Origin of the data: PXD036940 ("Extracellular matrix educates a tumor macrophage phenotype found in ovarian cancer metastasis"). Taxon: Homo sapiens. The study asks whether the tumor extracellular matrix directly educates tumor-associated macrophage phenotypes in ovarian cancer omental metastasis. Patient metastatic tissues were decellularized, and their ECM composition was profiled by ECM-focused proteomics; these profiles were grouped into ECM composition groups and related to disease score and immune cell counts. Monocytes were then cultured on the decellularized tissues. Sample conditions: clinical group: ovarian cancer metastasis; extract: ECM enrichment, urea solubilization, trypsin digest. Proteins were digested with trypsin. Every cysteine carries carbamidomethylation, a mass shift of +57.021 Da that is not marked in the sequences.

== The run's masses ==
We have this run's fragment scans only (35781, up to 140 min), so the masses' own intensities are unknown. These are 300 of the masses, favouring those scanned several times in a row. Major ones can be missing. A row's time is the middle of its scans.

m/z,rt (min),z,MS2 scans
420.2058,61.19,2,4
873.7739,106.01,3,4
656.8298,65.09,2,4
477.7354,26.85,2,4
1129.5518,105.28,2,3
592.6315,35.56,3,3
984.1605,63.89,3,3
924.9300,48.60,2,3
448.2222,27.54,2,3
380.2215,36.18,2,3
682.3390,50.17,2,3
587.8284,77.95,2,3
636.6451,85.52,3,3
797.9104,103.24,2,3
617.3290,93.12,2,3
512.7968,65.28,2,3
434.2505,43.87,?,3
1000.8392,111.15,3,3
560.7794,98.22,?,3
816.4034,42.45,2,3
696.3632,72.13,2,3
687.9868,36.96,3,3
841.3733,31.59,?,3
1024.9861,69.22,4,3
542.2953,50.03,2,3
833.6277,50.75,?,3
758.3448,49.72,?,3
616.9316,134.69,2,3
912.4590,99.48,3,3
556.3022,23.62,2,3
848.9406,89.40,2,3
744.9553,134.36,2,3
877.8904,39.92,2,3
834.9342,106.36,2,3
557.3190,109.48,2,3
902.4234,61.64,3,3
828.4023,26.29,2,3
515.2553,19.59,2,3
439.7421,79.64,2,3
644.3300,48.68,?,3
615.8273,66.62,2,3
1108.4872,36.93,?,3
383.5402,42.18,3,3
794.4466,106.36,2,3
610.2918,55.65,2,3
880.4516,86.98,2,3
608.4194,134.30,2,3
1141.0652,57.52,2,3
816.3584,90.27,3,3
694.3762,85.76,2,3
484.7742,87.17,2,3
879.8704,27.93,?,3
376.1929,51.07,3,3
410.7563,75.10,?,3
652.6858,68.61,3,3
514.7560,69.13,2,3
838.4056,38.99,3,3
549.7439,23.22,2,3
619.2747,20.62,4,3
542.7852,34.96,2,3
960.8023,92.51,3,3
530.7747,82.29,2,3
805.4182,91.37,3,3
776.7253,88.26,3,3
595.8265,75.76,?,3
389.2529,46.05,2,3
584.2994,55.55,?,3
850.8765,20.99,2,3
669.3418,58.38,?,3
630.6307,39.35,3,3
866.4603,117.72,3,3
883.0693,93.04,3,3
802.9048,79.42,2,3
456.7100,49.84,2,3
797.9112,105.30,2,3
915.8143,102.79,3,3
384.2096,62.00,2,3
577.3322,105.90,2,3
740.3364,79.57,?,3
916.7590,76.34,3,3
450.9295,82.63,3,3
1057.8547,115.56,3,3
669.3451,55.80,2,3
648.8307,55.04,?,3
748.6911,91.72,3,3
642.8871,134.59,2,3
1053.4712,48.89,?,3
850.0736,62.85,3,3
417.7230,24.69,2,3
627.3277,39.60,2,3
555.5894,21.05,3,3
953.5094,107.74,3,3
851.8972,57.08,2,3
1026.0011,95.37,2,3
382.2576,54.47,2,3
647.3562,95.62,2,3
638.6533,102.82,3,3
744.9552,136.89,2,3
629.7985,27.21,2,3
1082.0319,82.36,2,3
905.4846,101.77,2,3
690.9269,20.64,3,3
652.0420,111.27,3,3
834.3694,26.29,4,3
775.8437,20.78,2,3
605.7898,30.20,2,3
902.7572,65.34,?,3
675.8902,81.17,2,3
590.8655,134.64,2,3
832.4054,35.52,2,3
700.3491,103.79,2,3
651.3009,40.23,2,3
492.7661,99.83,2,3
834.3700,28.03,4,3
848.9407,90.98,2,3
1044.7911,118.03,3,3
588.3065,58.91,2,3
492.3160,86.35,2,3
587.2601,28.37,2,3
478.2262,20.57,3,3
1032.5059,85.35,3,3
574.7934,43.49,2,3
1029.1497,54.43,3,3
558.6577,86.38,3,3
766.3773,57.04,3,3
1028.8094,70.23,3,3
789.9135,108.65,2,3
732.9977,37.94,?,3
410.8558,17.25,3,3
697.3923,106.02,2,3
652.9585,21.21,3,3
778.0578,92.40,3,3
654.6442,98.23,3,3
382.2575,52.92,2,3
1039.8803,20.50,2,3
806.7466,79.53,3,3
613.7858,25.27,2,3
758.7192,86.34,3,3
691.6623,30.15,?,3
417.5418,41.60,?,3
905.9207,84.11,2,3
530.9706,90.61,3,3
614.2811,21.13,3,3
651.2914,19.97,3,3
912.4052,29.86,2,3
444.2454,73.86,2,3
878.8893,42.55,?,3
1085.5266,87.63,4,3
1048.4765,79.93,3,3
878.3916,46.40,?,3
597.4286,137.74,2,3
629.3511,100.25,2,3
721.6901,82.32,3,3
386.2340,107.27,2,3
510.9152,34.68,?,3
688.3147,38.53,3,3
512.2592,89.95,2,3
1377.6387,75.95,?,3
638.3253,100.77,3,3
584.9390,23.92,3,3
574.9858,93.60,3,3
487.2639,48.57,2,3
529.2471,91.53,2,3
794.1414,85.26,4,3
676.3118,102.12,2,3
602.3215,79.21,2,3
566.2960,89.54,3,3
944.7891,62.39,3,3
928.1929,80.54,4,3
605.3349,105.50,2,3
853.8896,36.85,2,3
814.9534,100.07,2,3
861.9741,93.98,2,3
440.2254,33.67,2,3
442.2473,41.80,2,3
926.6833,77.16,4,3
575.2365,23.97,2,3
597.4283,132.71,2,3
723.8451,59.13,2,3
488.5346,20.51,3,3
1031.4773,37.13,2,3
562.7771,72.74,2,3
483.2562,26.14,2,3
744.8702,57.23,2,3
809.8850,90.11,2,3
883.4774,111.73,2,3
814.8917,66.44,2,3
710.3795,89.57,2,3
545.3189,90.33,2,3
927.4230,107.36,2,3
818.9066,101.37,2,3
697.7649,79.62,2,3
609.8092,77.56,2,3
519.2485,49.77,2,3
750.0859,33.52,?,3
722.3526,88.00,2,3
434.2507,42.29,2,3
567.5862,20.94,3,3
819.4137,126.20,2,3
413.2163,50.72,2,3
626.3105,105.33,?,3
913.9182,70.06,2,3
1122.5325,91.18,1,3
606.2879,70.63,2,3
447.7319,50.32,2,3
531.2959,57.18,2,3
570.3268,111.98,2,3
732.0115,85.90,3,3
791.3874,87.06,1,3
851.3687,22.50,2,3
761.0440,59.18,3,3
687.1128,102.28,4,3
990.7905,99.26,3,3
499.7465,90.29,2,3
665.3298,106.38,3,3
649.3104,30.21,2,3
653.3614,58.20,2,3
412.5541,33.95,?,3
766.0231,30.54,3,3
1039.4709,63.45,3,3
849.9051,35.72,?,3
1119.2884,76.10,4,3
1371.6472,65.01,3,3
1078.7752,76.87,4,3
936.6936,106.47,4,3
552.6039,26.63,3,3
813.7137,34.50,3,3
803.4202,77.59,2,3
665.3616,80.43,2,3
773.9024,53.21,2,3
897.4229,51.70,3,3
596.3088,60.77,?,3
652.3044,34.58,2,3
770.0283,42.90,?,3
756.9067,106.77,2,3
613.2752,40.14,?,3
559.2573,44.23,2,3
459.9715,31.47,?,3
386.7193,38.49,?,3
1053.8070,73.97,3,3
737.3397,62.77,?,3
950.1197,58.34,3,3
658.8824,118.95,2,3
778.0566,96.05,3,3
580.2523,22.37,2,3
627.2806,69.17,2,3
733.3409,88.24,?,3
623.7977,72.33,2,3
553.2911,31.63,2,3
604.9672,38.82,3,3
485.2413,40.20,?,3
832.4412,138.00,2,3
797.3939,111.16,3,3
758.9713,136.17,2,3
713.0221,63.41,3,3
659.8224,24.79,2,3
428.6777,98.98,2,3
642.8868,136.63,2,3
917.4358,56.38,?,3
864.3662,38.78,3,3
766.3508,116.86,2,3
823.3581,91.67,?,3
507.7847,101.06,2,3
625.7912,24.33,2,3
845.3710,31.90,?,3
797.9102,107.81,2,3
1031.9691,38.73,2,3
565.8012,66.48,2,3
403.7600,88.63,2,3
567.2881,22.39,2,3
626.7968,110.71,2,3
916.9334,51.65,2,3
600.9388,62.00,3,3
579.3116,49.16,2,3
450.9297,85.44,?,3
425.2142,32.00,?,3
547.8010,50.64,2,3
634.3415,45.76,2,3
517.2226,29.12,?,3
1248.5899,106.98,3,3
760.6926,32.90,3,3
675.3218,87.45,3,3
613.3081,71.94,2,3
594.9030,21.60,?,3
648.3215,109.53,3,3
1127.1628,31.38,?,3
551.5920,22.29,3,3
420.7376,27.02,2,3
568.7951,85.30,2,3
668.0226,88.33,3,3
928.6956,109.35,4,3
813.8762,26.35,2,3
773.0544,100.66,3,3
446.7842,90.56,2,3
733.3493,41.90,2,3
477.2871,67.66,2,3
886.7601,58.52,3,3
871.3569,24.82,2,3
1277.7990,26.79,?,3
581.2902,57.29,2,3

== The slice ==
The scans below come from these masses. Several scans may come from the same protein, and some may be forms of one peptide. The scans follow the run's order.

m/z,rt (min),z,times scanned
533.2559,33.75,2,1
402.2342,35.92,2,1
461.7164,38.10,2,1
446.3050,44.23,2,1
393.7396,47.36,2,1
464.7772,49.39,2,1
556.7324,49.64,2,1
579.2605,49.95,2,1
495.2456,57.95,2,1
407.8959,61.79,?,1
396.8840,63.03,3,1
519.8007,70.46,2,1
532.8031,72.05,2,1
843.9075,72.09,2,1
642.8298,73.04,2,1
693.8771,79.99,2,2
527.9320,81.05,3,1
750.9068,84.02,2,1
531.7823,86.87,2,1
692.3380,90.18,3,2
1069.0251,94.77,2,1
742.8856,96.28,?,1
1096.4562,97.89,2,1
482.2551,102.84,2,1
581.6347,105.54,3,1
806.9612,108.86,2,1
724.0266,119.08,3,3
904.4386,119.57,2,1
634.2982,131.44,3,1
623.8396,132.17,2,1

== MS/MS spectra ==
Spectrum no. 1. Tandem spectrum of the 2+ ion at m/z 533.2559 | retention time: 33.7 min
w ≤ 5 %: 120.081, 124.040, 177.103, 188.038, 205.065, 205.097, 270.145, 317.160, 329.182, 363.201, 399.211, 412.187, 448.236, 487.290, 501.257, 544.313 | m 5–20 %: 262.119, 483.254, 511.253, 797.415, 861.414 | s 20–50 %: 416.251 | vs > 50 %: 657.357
Peak annotations:
- 416.251: y4
- 487.290: y5
- 544.313: y6
- 657.357: y7
- 329.182: y7^2
- 861.414: y9
- 205.097: b2
- 262.119: b3
- 797.415: y9-CH4SO
- 177.103: a2
- 501.257: precursor-CH4SO^2
- 205.065: internal GM[+15.9949]
- 270.145: internal P[+15.9949]GV
- 511.253: internal P[+15.9949]GAP[+15.9949]GV
- 120.081: imm(F)
Best match: GFGM[+15.9949]P[+15.9949]GAP[+15.9949]GVK - 0.75
Protein: Collagen alpha-1(VIII) chain (COL8A1, P27658), if the peptide is right

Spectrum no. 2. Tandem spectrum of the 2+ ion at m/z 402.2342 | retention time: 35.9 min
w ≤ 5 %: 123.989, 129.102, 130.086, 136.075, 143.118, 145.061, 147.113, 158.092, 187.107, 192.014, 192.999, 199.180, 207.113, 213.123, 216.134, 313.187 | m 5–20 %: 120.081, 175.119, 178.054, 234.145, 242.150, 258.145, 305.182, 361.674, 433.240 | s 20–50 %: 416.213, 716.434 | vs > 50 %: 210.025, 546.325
Peak annotations:
- 147.113: y1
- 234.145: y2
- 305.182: y3
- 433.240: y4
- 546.325: y5
- 716.434: y7
- 145.061: b2
- 258.145: b3
- 129.102: y1-H2O
- 130.086: y1-NH3
- 216.134: y2-H2O
- 416.213: y4-NH3
- 242.150: internal LQ
- 313.187: internal LQA
Best match: SGLLQASK - 0.99
Protein: Prenylcysteine oxidase 1 (PCYOX1, Q9UHG3)

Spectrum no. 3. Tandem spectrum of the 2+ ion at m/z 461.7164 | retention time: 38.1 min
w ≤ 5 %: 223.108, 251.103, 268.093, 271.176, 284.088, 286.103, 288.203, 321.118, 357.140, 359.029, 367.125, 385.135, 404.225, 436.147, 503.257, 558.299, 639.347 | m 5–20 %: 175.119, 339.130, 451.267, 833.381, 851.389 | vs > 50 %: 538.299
Peak annotations:
- 175.119: y1
- 288.203: y2
- 451.267: y3
- 538.299: y4
- 639.347: y5
- 851.389: y7
- 284.088: b3
- 385.135: b4
- 271.176: y2-NH3
- 833.381: y7-H2O
- 367.125: b4-H2O
- 357.140: a4
- 223.108: internal SY-CO
- 251.103: internal SY
Best match: AN[-17.0265]DTSYIR - 0.75
Protein: Mimecan (OGN, P20774), if the peptide is right

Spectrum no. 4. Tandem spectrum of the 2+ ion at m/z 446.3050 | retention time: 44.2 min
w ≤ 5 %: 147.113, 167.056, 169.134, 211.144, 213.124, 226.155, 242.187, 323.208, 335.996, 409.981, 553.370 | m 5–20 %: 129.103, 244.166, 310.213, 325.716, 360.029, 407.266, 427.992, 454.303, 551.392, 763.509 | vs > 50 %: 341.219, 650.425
Peak annotations:
- 147.113: y1
- 244.166: y2
- 341.219: y3
- 454.303: y4
- 553.370: y5
- 650.425: y6
- 325.716: y6^2
- 763.509: y7
- 242.187: b2
- 551.392: b5
- 129.103: y1-H2O
- 226.155: y2-H2O
- 323.208: y3-H2O
- 211.144: b4-NH3^2
- 310.213: internal LPV
- 407.266: internal PVLP
Best match: KLPVLPPK - 0.99
Protein: Mimecan (OGN, P20774)

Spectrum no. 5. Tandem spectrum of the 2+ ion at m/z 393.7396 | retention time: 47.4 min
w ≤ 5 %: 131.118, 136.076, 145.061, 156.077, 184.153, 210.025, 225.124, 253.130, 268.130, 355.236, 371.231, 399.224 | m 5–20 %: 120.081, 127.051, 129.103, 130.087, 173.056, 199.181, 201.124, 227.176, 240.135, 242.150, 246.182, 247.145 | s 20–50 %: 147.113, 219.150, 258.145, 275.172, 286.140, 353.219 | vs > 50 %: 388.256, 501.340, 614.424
Peak annotations:
- 147.113: y1
- 275.172: y2
- 388.256: y3
- 501.340: y4
- 614.424: y5
- 173.056: b2
- 286.140: b3
- 399.224: b4
- 129.103: y1-H2O
- 130.087: y1-NH3
- 371.231: y3-NH3
- 268.130: b3-H2O
- 145.061: a2
- 258.145: a3
- 199.181: internal LL-CO
- 227.176: internal LL
- 242.150: internal IQ
- 355.236: internal LIQ
Best match: GDLLIQK - 0.75; GDLLLQK - 0.20
Leucine and isoleucine cannot be told apart here.
Protein: Platelet glycoprotein 4 (CD36, P16671) (or a close relative)

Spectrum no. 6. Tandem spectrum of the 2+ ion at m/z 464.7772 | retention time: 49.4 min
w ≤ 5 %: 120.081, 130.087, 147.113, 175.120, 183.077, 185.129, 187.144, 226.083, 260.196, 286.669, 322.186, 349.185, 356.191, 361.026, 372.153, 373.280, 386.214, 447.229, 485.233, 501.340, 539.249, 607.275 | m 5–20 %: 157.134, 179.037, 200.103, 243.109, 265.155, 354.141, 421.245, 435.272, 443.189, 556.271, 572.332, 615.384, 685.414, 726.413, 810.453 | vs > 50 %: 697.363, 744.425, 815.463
Peak annotations:
- 147.113: y1
- 260.196: y2
- 373.280: y3
- 501.340: y4
- 615.384: y5
- 744.425: y6
- 815.463: y7
- 185.129: b2
- 556.271: b5
- 130.087: y1-NH3
- 726.413: y6-H2O
- 539.249: b5-NH3
- 157.134: a2
- 243.109: internal NQ
- 354.141: internal ENQ-H2O
- 356.191: internal NQL
- 372.153: internal ENQ
- 443.189: internal AENQ
- 485.233: internal ENQL
Best match: LAENQLLK - 0.99
Protein: Mimecan (OGN, P20774)

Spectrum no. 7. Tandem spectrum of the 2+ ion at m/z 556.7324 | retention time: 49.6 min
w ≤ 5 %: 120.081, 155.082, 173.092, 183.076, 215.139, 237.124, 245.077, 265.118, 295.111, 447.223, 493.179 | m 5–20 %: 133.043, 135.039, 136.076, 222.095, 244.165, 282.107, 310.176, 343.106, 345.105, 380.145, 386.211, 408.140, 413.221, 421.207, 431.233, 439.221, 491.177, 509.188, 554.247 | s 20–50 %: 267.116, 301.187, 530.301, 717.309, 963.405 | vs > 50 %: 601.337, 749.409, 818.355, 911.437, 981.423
Peak annotations:
- 310.176: y2
- 439.221: y3
- 554.247: y4
- 717.309: y5
- 818.355: y6
- 981.423: y7
- 295.111: b2
- 421.207: y3-H2O
- 963.405: y7-H2O
- 267.116: a2
- 237.124: internal YT-CO
- 245.077: internal DE
- 265.118: internal YT
- 380.145: internal TYD
- 408.140: internal YDE
- 509.188: internal TYDE
- 136.076: imm(Y)
Best match: MYTYDEYK - 0.99
Protein: Collagen alpha-1(VIII) chain (COL8A1, P27658)

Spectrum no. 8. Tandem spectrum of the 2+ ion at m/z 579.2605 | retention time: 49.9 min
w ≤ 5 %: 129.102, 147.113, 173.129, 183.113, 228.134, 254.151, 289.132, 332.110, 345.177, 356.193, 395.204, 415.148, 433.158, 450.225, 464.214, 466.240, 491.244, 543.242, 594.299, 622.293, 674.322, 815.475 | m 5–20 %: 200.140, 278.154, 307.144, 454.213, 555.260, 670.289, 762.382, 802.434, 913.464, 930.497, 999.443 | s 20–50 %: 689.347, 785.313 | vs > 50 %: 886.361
Peak annotations:
- 147.113: y1
- 307.144: y2
- 454.213: y3
- 555.260: y4
- 670.289: y5
- 785.313: y6
- 886.361: y7
- 999.443: y8
- 129.102: y1-H2O
- 289.132: y2-H2O
- 254.151: b3-H2O
- 332.110: internal TDD
- 433.158: internal TDDT
Best match: ASITDDTFCK - 0.99
Protein: Mimecan (OGN, P20774)

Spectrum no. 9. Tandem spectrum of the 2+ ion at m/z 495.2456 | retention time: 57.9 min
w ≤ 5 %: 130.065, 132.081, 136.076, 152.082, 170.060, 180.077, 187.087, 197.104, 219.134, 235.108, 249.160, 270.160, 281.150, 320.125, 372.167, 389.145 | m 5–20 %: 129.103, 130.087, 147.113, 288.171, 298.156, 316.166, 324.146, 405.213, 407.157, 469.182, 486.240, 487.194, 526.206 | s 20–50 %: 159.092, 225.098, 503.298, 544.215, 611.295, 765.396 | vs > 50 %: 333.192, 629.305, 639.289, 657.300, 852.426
Peak annotations:
- 147.113: y1
- 333.192: y2
- 503.298: y4
- 765.396: y6
- 852.426: y7
- 225.098: b2
- 372.167: b3
- 487.194: b4
- 544.215: b5
- 657.300: b6
- 129.103: y1-H2O
- 130.087: y1-NH3
- 316.166: y2-NH3
- 469.182: b4-H2O
- 526.206: b5-H2O
- 639.289: b6-H2O
- 197.104: a2
- 629.305: a6
- 486.240: precursor-H2O^2
- 235.108: internal SF
- 320.125: internal FDG
- 407.157: internal SFDG
- 159.092: imm(W)
Best match: HSFDGIWK - 0.99
Protein: Caveolin-1 (CAV1, Q03135)

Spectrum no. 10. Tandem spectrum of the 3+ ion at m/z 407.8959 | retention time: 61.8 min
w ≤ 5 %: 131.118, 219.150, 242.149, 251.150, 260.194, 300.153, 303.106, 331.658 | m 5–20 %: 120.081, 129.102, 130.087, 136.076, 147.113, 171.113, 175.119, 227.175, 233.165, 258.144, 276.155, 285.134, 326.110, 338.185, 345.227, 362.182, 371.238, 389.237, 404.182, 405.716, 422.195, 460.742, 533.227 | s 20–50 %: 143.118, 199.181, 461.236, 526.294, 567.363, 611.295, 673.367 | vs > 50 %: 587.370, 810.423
Peak annotations:
- 147.113: y1
- 276.155: y2
- 389.237: y3
- 526.294: y4
- 673.367: y5
- 810.423: y6
- 405.716: y6^2
- 171.113: b2
- 129.102: y1-H2O
- 130.087: y1-NH3
- 258.144: y2-H2O
- 460.742: y7-H2O^2
- 461.236: y7-NH3^2
- 143.118: a2
- 199.181: internal IL-CO
- 227.175: internal IL
- 242.149: internal LQ
- 251.150: internal HI
- 285.134: internal HF
- 422.195: internal HFH
- 120.081: imm(F)
Best match: GILQHFHIEK - 0.99
Protein: Chordin-like protein 1 (CHRDL1, Q9BU40)

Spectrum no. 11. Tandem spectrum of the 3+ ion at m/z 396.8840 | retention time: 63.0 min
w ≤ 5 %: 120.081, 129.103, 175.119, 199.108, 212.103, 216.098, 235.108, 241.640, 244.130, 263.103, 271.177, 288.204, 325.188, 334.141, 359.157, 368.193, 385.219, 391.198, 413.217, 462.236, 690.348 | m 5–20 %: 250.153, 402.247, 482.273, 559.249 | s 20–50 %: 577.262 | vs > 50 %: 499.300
Peak annotations:
- 175.119: y1
- 288.204: y2
- 402.247: y3
- 499.300: y4
- 250.153: y4^2
- 244.130: b2
- 391.198: b3
- 462.236: b4
- 577.262: b5
- 690.348: b6
- 271.177: y2-NH3
- 385.219: y3-NH3
- 482.273: y4-NH3
- 241.640: y4-NH3^2
- 559.249: b5-H2O
- 212.103: internal PN
- 235.108: internal DF-CO
- 263.103: internal DF
- 325.188: internal IPN
- 334.141: internal DFA
- 120.081: imm(F)
Best match: KDFADIPNLR - 0.99
Protein: Mimecan (OGN, P20774)

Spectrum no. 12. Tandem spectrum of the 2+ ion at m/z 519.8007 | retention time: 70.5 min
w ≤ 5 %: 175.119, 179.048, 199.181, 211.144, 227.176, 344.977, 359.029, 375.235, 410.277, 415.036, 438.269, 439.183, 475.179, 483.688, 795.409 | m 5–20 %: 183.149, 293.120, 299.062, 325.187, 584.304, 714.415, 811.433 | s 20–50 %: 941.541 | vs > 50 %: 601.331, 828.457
Peak annotations:
- 175.119: y1
- 375.235: y3
- 601.331: y5
- 714.415: y6
- 828.457: y7
- 941.541: y8
- 211.144: b2
- 325.187: b3
- 438.269: b4
- 584.304: y5-NH3
- 811.433: y7-NH3
- 183.149: a2
- 410.277: a4
Best match: PLNLPESLR - 0.99
Protein: Mimecan (OGN, P20774)

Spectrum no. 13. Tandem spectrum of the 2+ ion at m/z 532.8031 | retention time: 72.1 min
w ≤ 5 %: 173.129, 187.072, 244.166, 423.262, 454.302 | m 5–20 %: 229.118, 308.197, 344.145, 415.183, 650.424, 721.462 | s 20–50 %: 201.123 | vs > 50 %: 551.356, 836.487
Peak annotations:
- 244.166: y2
- 454.302: y4
- 551.356: y5
- 650.424: y6
- 721.462: y7
- 836.487: y8
- 229.118: b2
- 344.145: b3
- 415.183: b4
- 201.123: a2
- 187.072: internal DA
- 308.197: internal PPL
Best match: DIDAVPPLPK - 0.99
Protein: Mimecan (OGN, P20774)

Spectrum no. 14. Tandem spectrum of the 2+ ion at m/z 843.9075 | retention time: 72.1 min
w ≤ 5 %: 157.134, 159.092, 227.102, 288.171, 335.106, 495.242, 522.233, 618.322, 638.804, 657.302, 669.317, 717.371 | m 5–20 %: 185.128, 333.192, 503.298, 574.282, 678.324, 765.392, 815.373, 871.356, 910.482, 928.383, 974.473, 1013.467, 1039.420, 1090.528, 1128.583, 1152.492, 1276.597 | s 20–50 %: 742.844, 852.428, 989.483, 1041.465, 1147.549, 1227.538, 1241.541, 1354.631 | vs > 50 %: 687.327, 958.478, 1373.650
Compared with scan 9, this peptide measures about 697.32 Da heavier. The peaks in common include that scan's y2, y4, y6 and y7. Moved by the same mass: that scan's b5 to 1241.541 (b12 here), b6 to 1354.631 (b13 here).
Peak annotations:
- 333.192: y2
- 503.298: y4
- 618.322: y5
- 765.392: y6
- 852.428: y7
- 989.483: y8
- 495.242: y8^2
- 1090.528: y9
- 1147.549: y10
- 574.282: y10^2
- 1276.597: y11
- 638.804: y11^2
- 1373.650: y12
- 687.327: y12^2
- 185.128: b2
- 1241.541: b12
- 1354.631: b13
- 678.324: y12-H2O^2
- 742.844: y13-H2O^2
- 157.134: a2
- 227.102: internal EP
- 522.233: internal PEGTH
- 159.092: imm(W)
Best match: IAEPEGTHSFDGIWK - 0.99
Protein: Caveolin-1 (CAV1, Q03135)

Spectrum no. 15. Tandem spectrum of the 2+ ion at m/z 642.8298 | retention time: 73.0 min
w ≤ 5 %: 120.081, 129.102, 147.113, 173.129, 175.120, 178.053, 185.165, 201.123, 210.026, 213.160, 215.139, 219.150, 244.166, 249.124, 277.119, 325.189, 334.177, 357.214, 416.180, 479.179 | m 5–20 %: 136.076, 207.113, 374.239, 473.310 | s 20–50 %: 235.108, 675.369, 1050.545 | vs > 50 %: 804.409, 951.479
Peak annotations:
- 147.113: y1
- 374.239: y3
- 473.310: y4
- 675.369: y6
- 804.409: y7
- 951.479: y8
- 1050.545: y9
- 235.108: b2
- 334.177: b3
- 129.102: y1-H2O
- 357.214: y3-NH3
- 207.113: a2
- 249.124: internal FE-CO
- 277.119: internal FE
- 416.180: internal SDVN
- 479.179: internal FESD
- 120.081: imm(F)
- 136.076: imm(Y)
Best match: YAVFESDVNLK - 0.99
Protein: Platelet glycoprotein 4 (CD36, P16671)

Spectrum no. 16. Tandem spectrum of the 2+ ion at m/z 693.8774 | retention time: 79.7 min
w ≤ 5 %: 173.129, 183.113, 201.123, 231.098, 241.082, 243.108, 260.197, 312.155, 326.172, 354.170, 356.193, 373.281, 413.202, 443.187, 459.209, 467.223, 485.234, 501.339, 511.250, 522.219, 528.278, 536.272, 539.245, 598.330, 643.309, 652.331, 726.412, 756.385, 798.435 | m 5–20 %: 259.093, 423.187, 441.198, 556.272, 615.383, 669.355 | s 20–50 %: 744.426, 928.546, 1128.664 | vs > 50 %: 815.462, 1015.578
Relative to scan 6, the neutral mass is about 458.20 Da heavier. The peaks in common include scan 6's y2, y3, y4, y5, y6 and y7.
Peak annotations:
- 260.197: y2
- 373.281: y3
- 501.339: y4
- 615.383: y5
- 744.426: y6
- 815.462: y7
- 928.546: y8
- 1015.578: y9
- 1128.664: y10
- 259.093: b2
- 459.209: b4
- 726.412: y6-H2O
- 798.435: y7-NH3
- 241.082: b2-H2O
- 354.170: b3-H2O
- 441.198: b4-H2O
- 231.098: a2
- 173.129: internal LS-CO
- 183.113: internal LS-H2O
- 201.123: internal LS
- 243.108: internal NQ
- 356.193: internal NQL
- 443.187: internal AENQ
- 485.234: internal ENQL
Best match: EELSLAENQLLK - 0.99
Protein: Mimecan (OGN, P20774)

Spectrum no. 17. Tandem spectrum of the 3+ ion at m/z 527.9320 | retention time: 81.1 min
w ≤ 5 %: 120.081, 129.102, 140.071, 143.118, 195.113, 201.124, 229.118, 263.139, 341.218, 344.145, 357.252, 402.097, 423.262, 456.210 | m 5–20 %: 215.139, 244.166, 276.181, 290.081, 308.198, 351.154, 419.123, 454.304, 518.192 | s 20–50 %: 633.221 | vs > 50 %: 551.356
Against scan 13, the neutral mass is about 517.18 Da heavier. Recurring here: scan 13's y2, y4 and y5.
Peak annotations:
- 244.166: y2
- 357.252: y3
- 454.304: y4
- 551.356: y5
- 276.181: y5^2
- 290.081: b2
- 419.123: b3
- 518.192: b4
- 633.221: b5
- 129.102: y1-H2O
- 195.113: internal PP
- 201.124: internal EV-CO
- 229.118: internal EV
- 308.198: internal PPL
- 344.145: internal EVD
Best match: CEEVDIDAVPPLPK - 0.99
Protein: Mimecan (OGN, P20774)

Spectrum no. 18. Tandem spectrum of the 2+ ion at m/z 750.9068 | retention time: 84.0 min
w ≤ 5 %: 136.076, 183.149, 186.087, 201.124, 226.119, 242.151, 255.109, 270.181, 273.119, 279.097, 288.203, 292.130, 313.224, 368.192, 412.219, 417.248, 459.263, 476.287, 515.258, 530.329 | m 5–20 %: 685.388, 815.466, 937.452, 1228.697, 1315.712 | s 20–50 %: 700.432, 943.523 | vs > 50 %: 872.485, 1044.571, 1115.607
Peak annotations:
- 288.203: y2
- 417.248: y3
- 530.329: y4
- 700.432: y6
- 815.466: y7
- 872.485: y8
- 943.523: y9
- 1044.571: y10
- 1115.607: y11
- 1228.697: y12
- 1315.712: y13
- 186.087: b2
- 273.119: b3
- 255.109: b3-H2O
- 368.192: b4-H2O
- 201.124: internal SL
Best match: ANSLATAGDGLIELR - 0.99
Protein: Prohibitin 1 (PHB1, P35232)

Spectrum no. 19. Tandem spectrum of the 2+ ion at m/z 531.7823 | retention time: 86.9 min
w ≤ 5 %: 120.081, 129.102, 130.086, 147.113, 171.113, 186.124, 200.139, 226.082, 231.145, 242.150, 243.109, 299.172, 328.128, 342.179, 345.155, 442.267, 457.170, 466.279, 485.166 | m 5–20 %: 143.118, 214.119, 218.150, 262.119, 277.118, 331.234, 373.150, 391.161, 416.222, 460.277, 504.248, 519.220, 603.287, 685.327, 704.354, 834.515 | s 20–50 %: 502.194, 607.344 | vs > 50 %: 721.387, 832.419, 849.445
Peak annotations:
- 147.113: y1
- 331.234: y3
- 460.277: y4
- 607.344: y5
- 721.387: y6
- 342.179: b3
- 603.287: b5
- 129.102: y1-H2O
- 130.086: y1-NH3
- 442.267: y4-H2O
- 200.139: a2
- 373.150: internal NFE-H2O
- 391.161: internal NFE
- 120.081: imm(F)
Best match: QVNNFEALK - 0.60; QNVNFEALK - 0.30
The order of two neighbouring residues is in doubt.
Protein: Integrin alpha-M (ITGAM, P11215), if the peptide is right

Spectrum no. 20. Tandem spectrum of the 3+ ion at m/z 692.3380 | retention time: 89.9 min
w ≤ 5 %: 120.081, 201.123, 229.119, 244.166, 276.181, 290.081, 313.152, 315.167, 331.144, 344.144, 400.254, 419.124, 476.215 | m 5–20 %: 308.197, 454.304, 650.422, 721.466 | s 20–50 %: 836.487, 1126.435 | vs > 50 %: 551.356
Compared with scan 17, this peptide measures about 493.22 Da heavier. Shared peaks include that scan's y2, y4, y5 and y5^2. Moved by the same mass: that scan's b5 to 1126.435 (b10 here).
Peak annotations:
- 244.166: y2
- 454.304: y4
- 551.356: y5
- 276.181: y5^2
- 650.422: y6
- 721.466: y7
- 836.487: y8
- 1126.435: b10
- 313.152: b4-H2O
- 476.215: b5-H2O
- 201.123: internal EV-CO
- 229.119: internal EV
- 290.081: internal CE
- 308.197: internal PPL
- 344.144: internal EVD
- 419.124: internal CEE
Best match: SGSVYCEEVDIDAVPPLPK - 0.90
Protein: Mimecan (OGN, P20774)

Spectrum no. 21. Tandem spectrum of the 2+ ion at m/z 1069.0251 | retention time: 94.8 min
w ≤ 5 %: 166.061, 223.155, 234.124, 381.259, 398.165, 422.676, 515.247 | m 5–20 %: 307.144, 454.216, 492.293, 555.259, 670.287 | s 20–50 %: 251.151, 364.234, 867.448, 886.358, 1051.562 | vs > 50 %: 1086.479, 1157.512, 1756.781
Compared with scan 8, the neutral mass is about 979.53 Da heavier. Shared peaks include that scan's y2, y3, y4, y5 and y7.
Peak annotations:
- 307.144: y2
- 454.216: y3
- 555.259: y4
- 670.287: y5
- 886.358: y7
- 1086.479: y9
- 1157.512: y10
- 251.151: b2
- 364.234: b3
- 492.293: b4
- 867.448: b7
- 1051.562: b9
- 1756.781: y15-NH3
- 223.155: a2
Best match: IHLQFNNIASITDDTFCK - 0.99
Protein: Mimecan (OGN, P20774)

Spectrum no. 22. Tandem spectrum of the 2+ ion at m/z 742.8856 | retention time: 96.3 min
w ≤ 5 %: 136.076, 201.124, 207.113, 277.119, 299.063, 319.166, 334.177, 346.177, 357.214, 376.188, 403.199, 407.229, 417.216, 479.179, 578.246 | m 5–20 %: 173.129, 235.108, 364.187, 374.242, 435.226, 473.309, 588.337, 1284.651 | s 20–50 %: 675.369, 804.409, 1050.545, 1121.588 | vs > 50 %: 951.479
Compared with scan 15, this peptide measures about 200.11 Da heavier. Recurring here: scan 15's y3, y4, y6, y7, y8 and y9. Moved by the same mass: that scan's b2 to 435.226 (b4 here).
Peak annotations:
- 374.242: y3
- 473.309: y4
- 588.337: y5
- 675.369: y6
- 804.409: y7
- 951.479: y8
- 1050.545: y9
- 1121.588: y10
- 1284.651: y11
- 201.124: b2
- 364.187: b3
- 435.226: b4
- 357.214: y3-NH3
- 346.177: b3-H2O
- 417.216: b4-H2O
- 173.129: a2
- 407.229: a4
- 207.113: internal YA-CO
- 235.108: internal YA
- 277.119: internal FE
- 334.177: internal YAV
- 376.188: internal VFE
- 479.179: internal FESD
- 136.076: imm(Y)
Best match: SIYAVFESDVNLK - 0.99
Protein: Platelet glycoprotein 4 (CD36, P16671)

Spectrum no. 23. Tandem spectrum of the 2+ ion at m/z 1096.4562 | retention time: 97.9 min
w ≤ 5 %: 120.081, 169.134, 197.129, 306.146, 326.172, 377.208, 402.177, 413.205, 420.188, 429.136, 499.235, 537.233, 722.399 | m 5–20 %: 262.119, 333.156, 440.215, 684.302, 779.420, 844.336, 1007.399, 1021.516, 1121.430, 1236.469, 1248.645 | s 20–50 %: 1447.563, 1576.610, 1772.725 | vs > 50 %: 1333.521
Peak annotations:
- 377.208: y3
- 537.233: y4
- 684.302: y5
- 844.336: y6
- 1007.399: y7
- 1121.430: y8
- 1236.469: y9
- 1333.521: y10
- 1447.563: y11
- 1576.610: y12
- 1772.725: y14
- 262.119: b2
- 333.156: b3
- 420.188: b4
- 402.177: b4-H2O
- 499.235: b5-H2O
- 169.134: internal PV-CO
- 197.129: internal PV
- 306.146: internal FAS
- 326.172: internal PVE
- 413.205: internal SPVE
- 440.215: internal PVEN
- 120.081: imm(F)
Best match: [+43.0058]-AFASPVENPDNYCFCTEK - 0.80
Protein: Platelet glycoprotein 4 (CD36, P16671), if the peptide is right

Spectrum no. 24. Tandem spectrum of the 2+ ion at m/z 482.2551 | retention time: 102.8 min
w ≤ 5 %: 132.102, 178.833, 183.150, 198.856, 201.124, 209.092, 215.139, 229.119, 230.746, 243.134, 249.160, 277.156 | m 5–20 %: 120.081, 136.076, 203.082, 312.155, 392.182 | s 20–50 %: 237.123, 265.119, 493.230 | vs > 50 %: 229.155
Peak annotations:
- 132.102: y1
- 229.155: y2
- 265.119: b2
- 493.230: b4
- 237.123: a2
- 201.124: internal LD-CO
- 215.139: internal IE-CO
- 229.119: internal LD
- 243.134: internal IE
- 249.160: internal YL-CO
- 277.156: internal YL
- 392.182: internal YLD
- 136.076: imm(Y)
Best match: TYLDIEPI - 0.95
Protein: Platelet glycoprotein 4 (CD36, P16671)

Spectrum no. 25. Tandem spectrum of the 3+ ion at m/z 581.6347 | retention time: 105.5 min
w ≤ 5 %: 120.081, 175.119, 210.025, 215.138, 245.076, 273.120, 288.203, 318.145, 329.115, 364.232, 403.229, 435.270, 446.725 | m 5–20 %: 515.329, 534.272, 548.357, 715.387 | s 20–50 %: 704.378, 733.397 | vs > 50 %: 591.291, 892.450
Peak annotations:
- 175.119: y1
- 403.229: y3
- 534.272: y4
- 591.291: y5
- 704.378: y6
- 364.232: b3
- 435.270: b4
- 548.357: b5
- 892.450: b9
- 446.725: b9^2
- 273.120: y2-NH3
- 120.081: imm(F)
Best match: LLHALGGDDFLGMLN[+0.9840]R - 0.99
Protein: Prenylcysteine oxidase 1 (PCYOX1, Q9UHG3)

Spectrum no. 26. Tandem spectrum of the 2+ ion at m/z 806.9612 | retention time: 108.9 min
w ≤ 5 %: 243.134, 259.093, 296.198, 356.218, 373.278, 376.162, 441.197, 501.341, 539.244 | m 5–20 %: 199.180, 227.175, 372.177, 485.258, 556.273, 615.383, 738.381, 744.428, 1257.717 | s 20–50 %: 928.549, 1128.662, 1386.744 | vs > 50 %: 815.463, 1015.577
Against scan 16, the neutral mass is about 226.17 Da heavier. Recurring here: that scan's y3, y4, y5, y6, y7, y8, y9 and y10. Moved by the same mass: scan 16's b2 to 485.258 (b4 here).
Peak annotations:
- 373.278: y3
- 501.341: y4
- 615.383: y5
- 744.428: y6
- 815.463: y7
- 928.549: y8
- 1015.577: y9
- 1128.662: y10
- 1257.717: y11
- 1386.744: y12
- 227.175: b2
- 356.218: b3
- 485.258: b4
- 199.180: a2
- 243.134: internal LE
- 259.093: internal EE
- 372.177: internal LEE
Best match: LLEELSLAENQLLK - 0.99
Protein: Mimecan (OGN, P20774)

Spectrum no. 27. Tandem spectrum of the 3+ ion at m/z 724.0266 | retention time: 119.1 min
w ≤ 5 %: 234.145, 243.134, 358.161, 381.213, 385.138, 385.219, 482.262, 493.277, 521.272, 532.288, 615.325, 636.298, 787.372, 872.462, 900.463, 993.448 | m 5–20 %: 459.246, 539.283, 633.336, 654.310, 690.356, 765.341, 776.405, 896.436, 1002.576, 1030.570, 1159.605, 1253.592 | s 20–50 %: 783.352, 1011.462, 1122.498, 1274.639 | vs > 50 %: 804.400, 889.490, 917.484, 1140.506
Peak annotations:
- 234.145: y2
- 381.213: y3
- 482.262: y4
- 539.283: y5
- 654.310: y6
- 783.352: y7
- 896.436: y8
- 1011.462: y9
- 1140.506: y10
- 1253.592: y11
- 385.219: b3
- 532.288: b4
- 633.336: b5
- 690.356: b6
- 804.400: b7
- 917.484: b8
- 459.246: b8^2
- 1030.570: b9
- 1159.605: b10
- 1274.639: b11
- 521.272: y5-H2O
- 636.298: y6-H2O
- 765.341: y7-H2O
- 993.448: y9-H2O
- 1122.498: y10-H2O
- 615.325: b5-H2O
- 787.372: b7-NH3
- 900.463: b8-NH3
- 776.405: a7
- 889.490: a8
- 1002.576: a9
- 243.134: internal IE
- 358.161: internal IED
Best match: RLDFTGNLIEDIEDGTFSK - 0.99
Protein: Mimecan (OGN, P20774)

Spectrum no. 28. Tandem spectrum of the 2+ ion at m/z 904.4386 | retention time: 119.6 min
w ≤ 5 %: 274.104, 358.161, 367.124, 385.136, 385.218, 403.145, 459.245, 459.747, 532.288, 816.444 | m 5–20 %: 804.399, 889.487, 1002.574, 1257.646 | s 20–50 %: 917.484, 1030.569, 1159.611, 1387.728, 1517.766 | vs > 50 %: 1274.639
Against scan 27, the neutral mass is about 362.20 Da lighter. The peaks in common include scan 27's b3, b4, b7, b8, b8^2, b9, b10 and b11.
Peak annotations:
- 385.218: b3
- 532.288: b4
- 804.399: b7
- 917.484: b8
- 459.245: b8^2
- 1030.569: b9
- 1159.611: b10
- 1274.639: b11
- 1387.728: b12
- 274.104: y3-H2O
- 403.145: y4-H2O
- 889.487: a8
- 1002.574: a9
- 358.161: internal IED
Best match: RLDFTGNLIEDIEDGT - 0.99
Protein: Mimecan (OGN, P20774)

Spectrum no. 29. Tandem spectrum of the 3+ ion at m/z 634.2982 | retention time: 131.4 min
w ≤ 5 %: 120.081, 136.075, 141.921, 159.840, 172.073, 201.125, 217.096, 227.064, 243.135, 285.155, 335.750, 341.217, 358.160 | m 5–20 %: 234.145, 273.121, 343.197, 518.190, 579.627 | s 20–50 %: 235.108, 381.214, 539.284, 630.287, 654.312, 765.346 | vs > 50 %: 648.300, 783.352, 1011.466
Relative to scan 27, this peptide measures about 269.19 Da lighter. Recurring here: scan 27's y2, y3, y5, y6, y7 and y9. Shifted by that mass: that scan's b8 to 648.300 (b6 here).
Peak annotations:
- 234.145: y2
- 381.214: y3
- 539.284: y5
- 654.312: y6
- 783.352: y7
- 1011.466: y9
- 648.300: b6
- 765.346: y7-H2O
- 518.190: b5-NH3
- 630.287: b6-H2O
- 235.108: a2
- 172.073: internal GN
- 243.135: internal IE
- 273.121: internal TGN
- 285.155: internal GNL
- 341.217: internal NLI
- 358.160: internal IED
- 120.081: imm(F)
Best match: DFTGNLIEDIEDGTFSK - 0.90
Protein: Mimecan (OGN, P20774)

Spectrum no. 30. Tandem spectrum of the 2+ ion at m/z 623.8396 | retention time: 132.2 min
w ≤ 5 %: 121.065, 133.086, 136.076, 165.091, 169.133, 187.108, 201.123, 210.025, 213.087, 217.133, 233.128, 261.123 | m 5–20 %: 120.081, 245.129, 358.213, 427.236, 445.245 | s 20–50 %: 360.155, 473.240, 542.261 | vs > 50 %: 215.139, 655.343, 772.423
Peak annotations:
- 215.139: y2
- 213.087: b2
- 360.155: b3
- 473.240: b4
- 772.423: b7
- 542.261: b5-H2O
- 655.343: b6-H2O
- 445.245: a4
- 201.123: internal LS
- 217.133: internal PF-CO
- 233.128: internal PY-CO
- 245.129: internal PF
- 261.123: internal PY
- 358.213: internal PFL
- 120.081: imm(F)
- 136.076: imm(Y)
Best match: DPFLSLVPYPV - 0.99
Protein: Platelet glycoprotein 4 (CD36, P16671)

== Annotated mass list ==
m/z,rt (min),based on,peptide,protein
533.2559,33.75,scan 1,GFGM[+15.9949]P[+15.9949]GAP[+15.9949]GVK (uncertain),"COL8A1, if the peptide is right"
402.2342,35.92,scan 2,SGLLQASK,PCYOX1
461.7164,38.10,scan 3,AN[-17.0265]DTSYIR (uncertain),"OGN, if the peptide is right"
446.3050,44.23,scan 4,KLPVLPPK,OGN
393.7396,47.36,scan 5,GDLLIQK (I or L uncertain),CD36 (or a close relative)
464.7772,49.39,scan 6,LAENQLLK,OGN
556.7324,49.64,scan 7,MYTYDEYK,COL8A1
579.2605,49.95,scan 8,ASITDDTFCK,OGN
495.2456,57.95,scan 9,HSFDGIWK,CAV1
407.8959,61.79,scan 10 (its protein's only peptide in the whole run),GILQHFHIEK,CHRDL1 (rests on one peptide)
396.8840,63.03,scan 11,KDFADIPNLR,OGN
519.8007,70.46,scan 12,PLNLPESLR,OGN
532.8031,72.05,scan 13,DIDAVPPLPK,OGN
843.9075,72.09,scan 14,IAEPEGTHSFDGIWK,CAV1
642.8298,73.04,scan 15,YAVFESDVNLK,CD36
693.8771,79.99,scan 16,EELSLAENQLLK,OGN
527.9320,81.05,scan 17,CEEVDIDAVPPLPK,OGN
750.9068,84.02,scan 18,ANSLATAGDGLIELR,PHB1
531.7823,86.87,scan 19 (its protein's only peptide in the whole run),QVNNFEALK (uncertain),"ITGAM, if the peptide is right (rests on one peptide)"
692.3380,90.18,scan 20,SGSVYCEEVDIDAVPPLPK,OGN
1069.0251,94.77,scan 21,IHLQFNNIASITDDTFCK,OGN
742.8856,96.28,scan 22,SIYAVFESDVNLK,CD36
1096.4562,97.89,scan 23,[+43.0058]-AFASPVENPDNYCFCTEK (uncertain),"CD36, if the peptide is right"
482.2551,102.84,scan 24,TYLDIEPI,CD36
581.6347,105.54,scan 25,LLHALGGDDFLGMLN[+0.9840]R,PCYOX1
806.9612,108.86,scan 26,LLEELSLAENQLLK,OGN
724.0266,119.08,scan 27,RLDFTGNLIEDIEDGTFSK,OGN
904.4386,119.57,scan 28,RLDFTGNLIEDIEDGT,OGN
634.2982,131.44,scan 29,DFTGNLIEDIEDGTFSK,OGN
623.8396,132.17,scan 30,DPFLSLVPYPV,CD36

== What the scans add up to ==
- Scans 2 and 25: 2 peptides of Prenylcysteine oxidase 1 (PCYOX1, Q9UHG3). These scans cover residues 182-197 and 259-266 of its 505 residues.
- Scans 4, 6, 8, 11, 12, 13, 16, 17, 20, 21, 26, 27, 28 and 29: 14 peptides of Mimecan (OGN, P20774). These scans cover residues 101-119, 137-165, 168-188, 229-237 and 239-256 of its 298 residues. Scan 3 may belong here too.
- Scans 5, 15, 22, 24 and 30: 5 peptides of Platelet glycoprotein 4 (CD36, P16671). These scans cover residues 30-36, 184-194, 274-286 and 369-376 of its 472 residues. 1 of the peptides could also come from a close relative. Scan 23 may belong here too.
- Scans 9 and 14: 2 peptides of Caveolin-1 (CAV1, Q03135). These scans cover residues 72-86 of its 178 residues.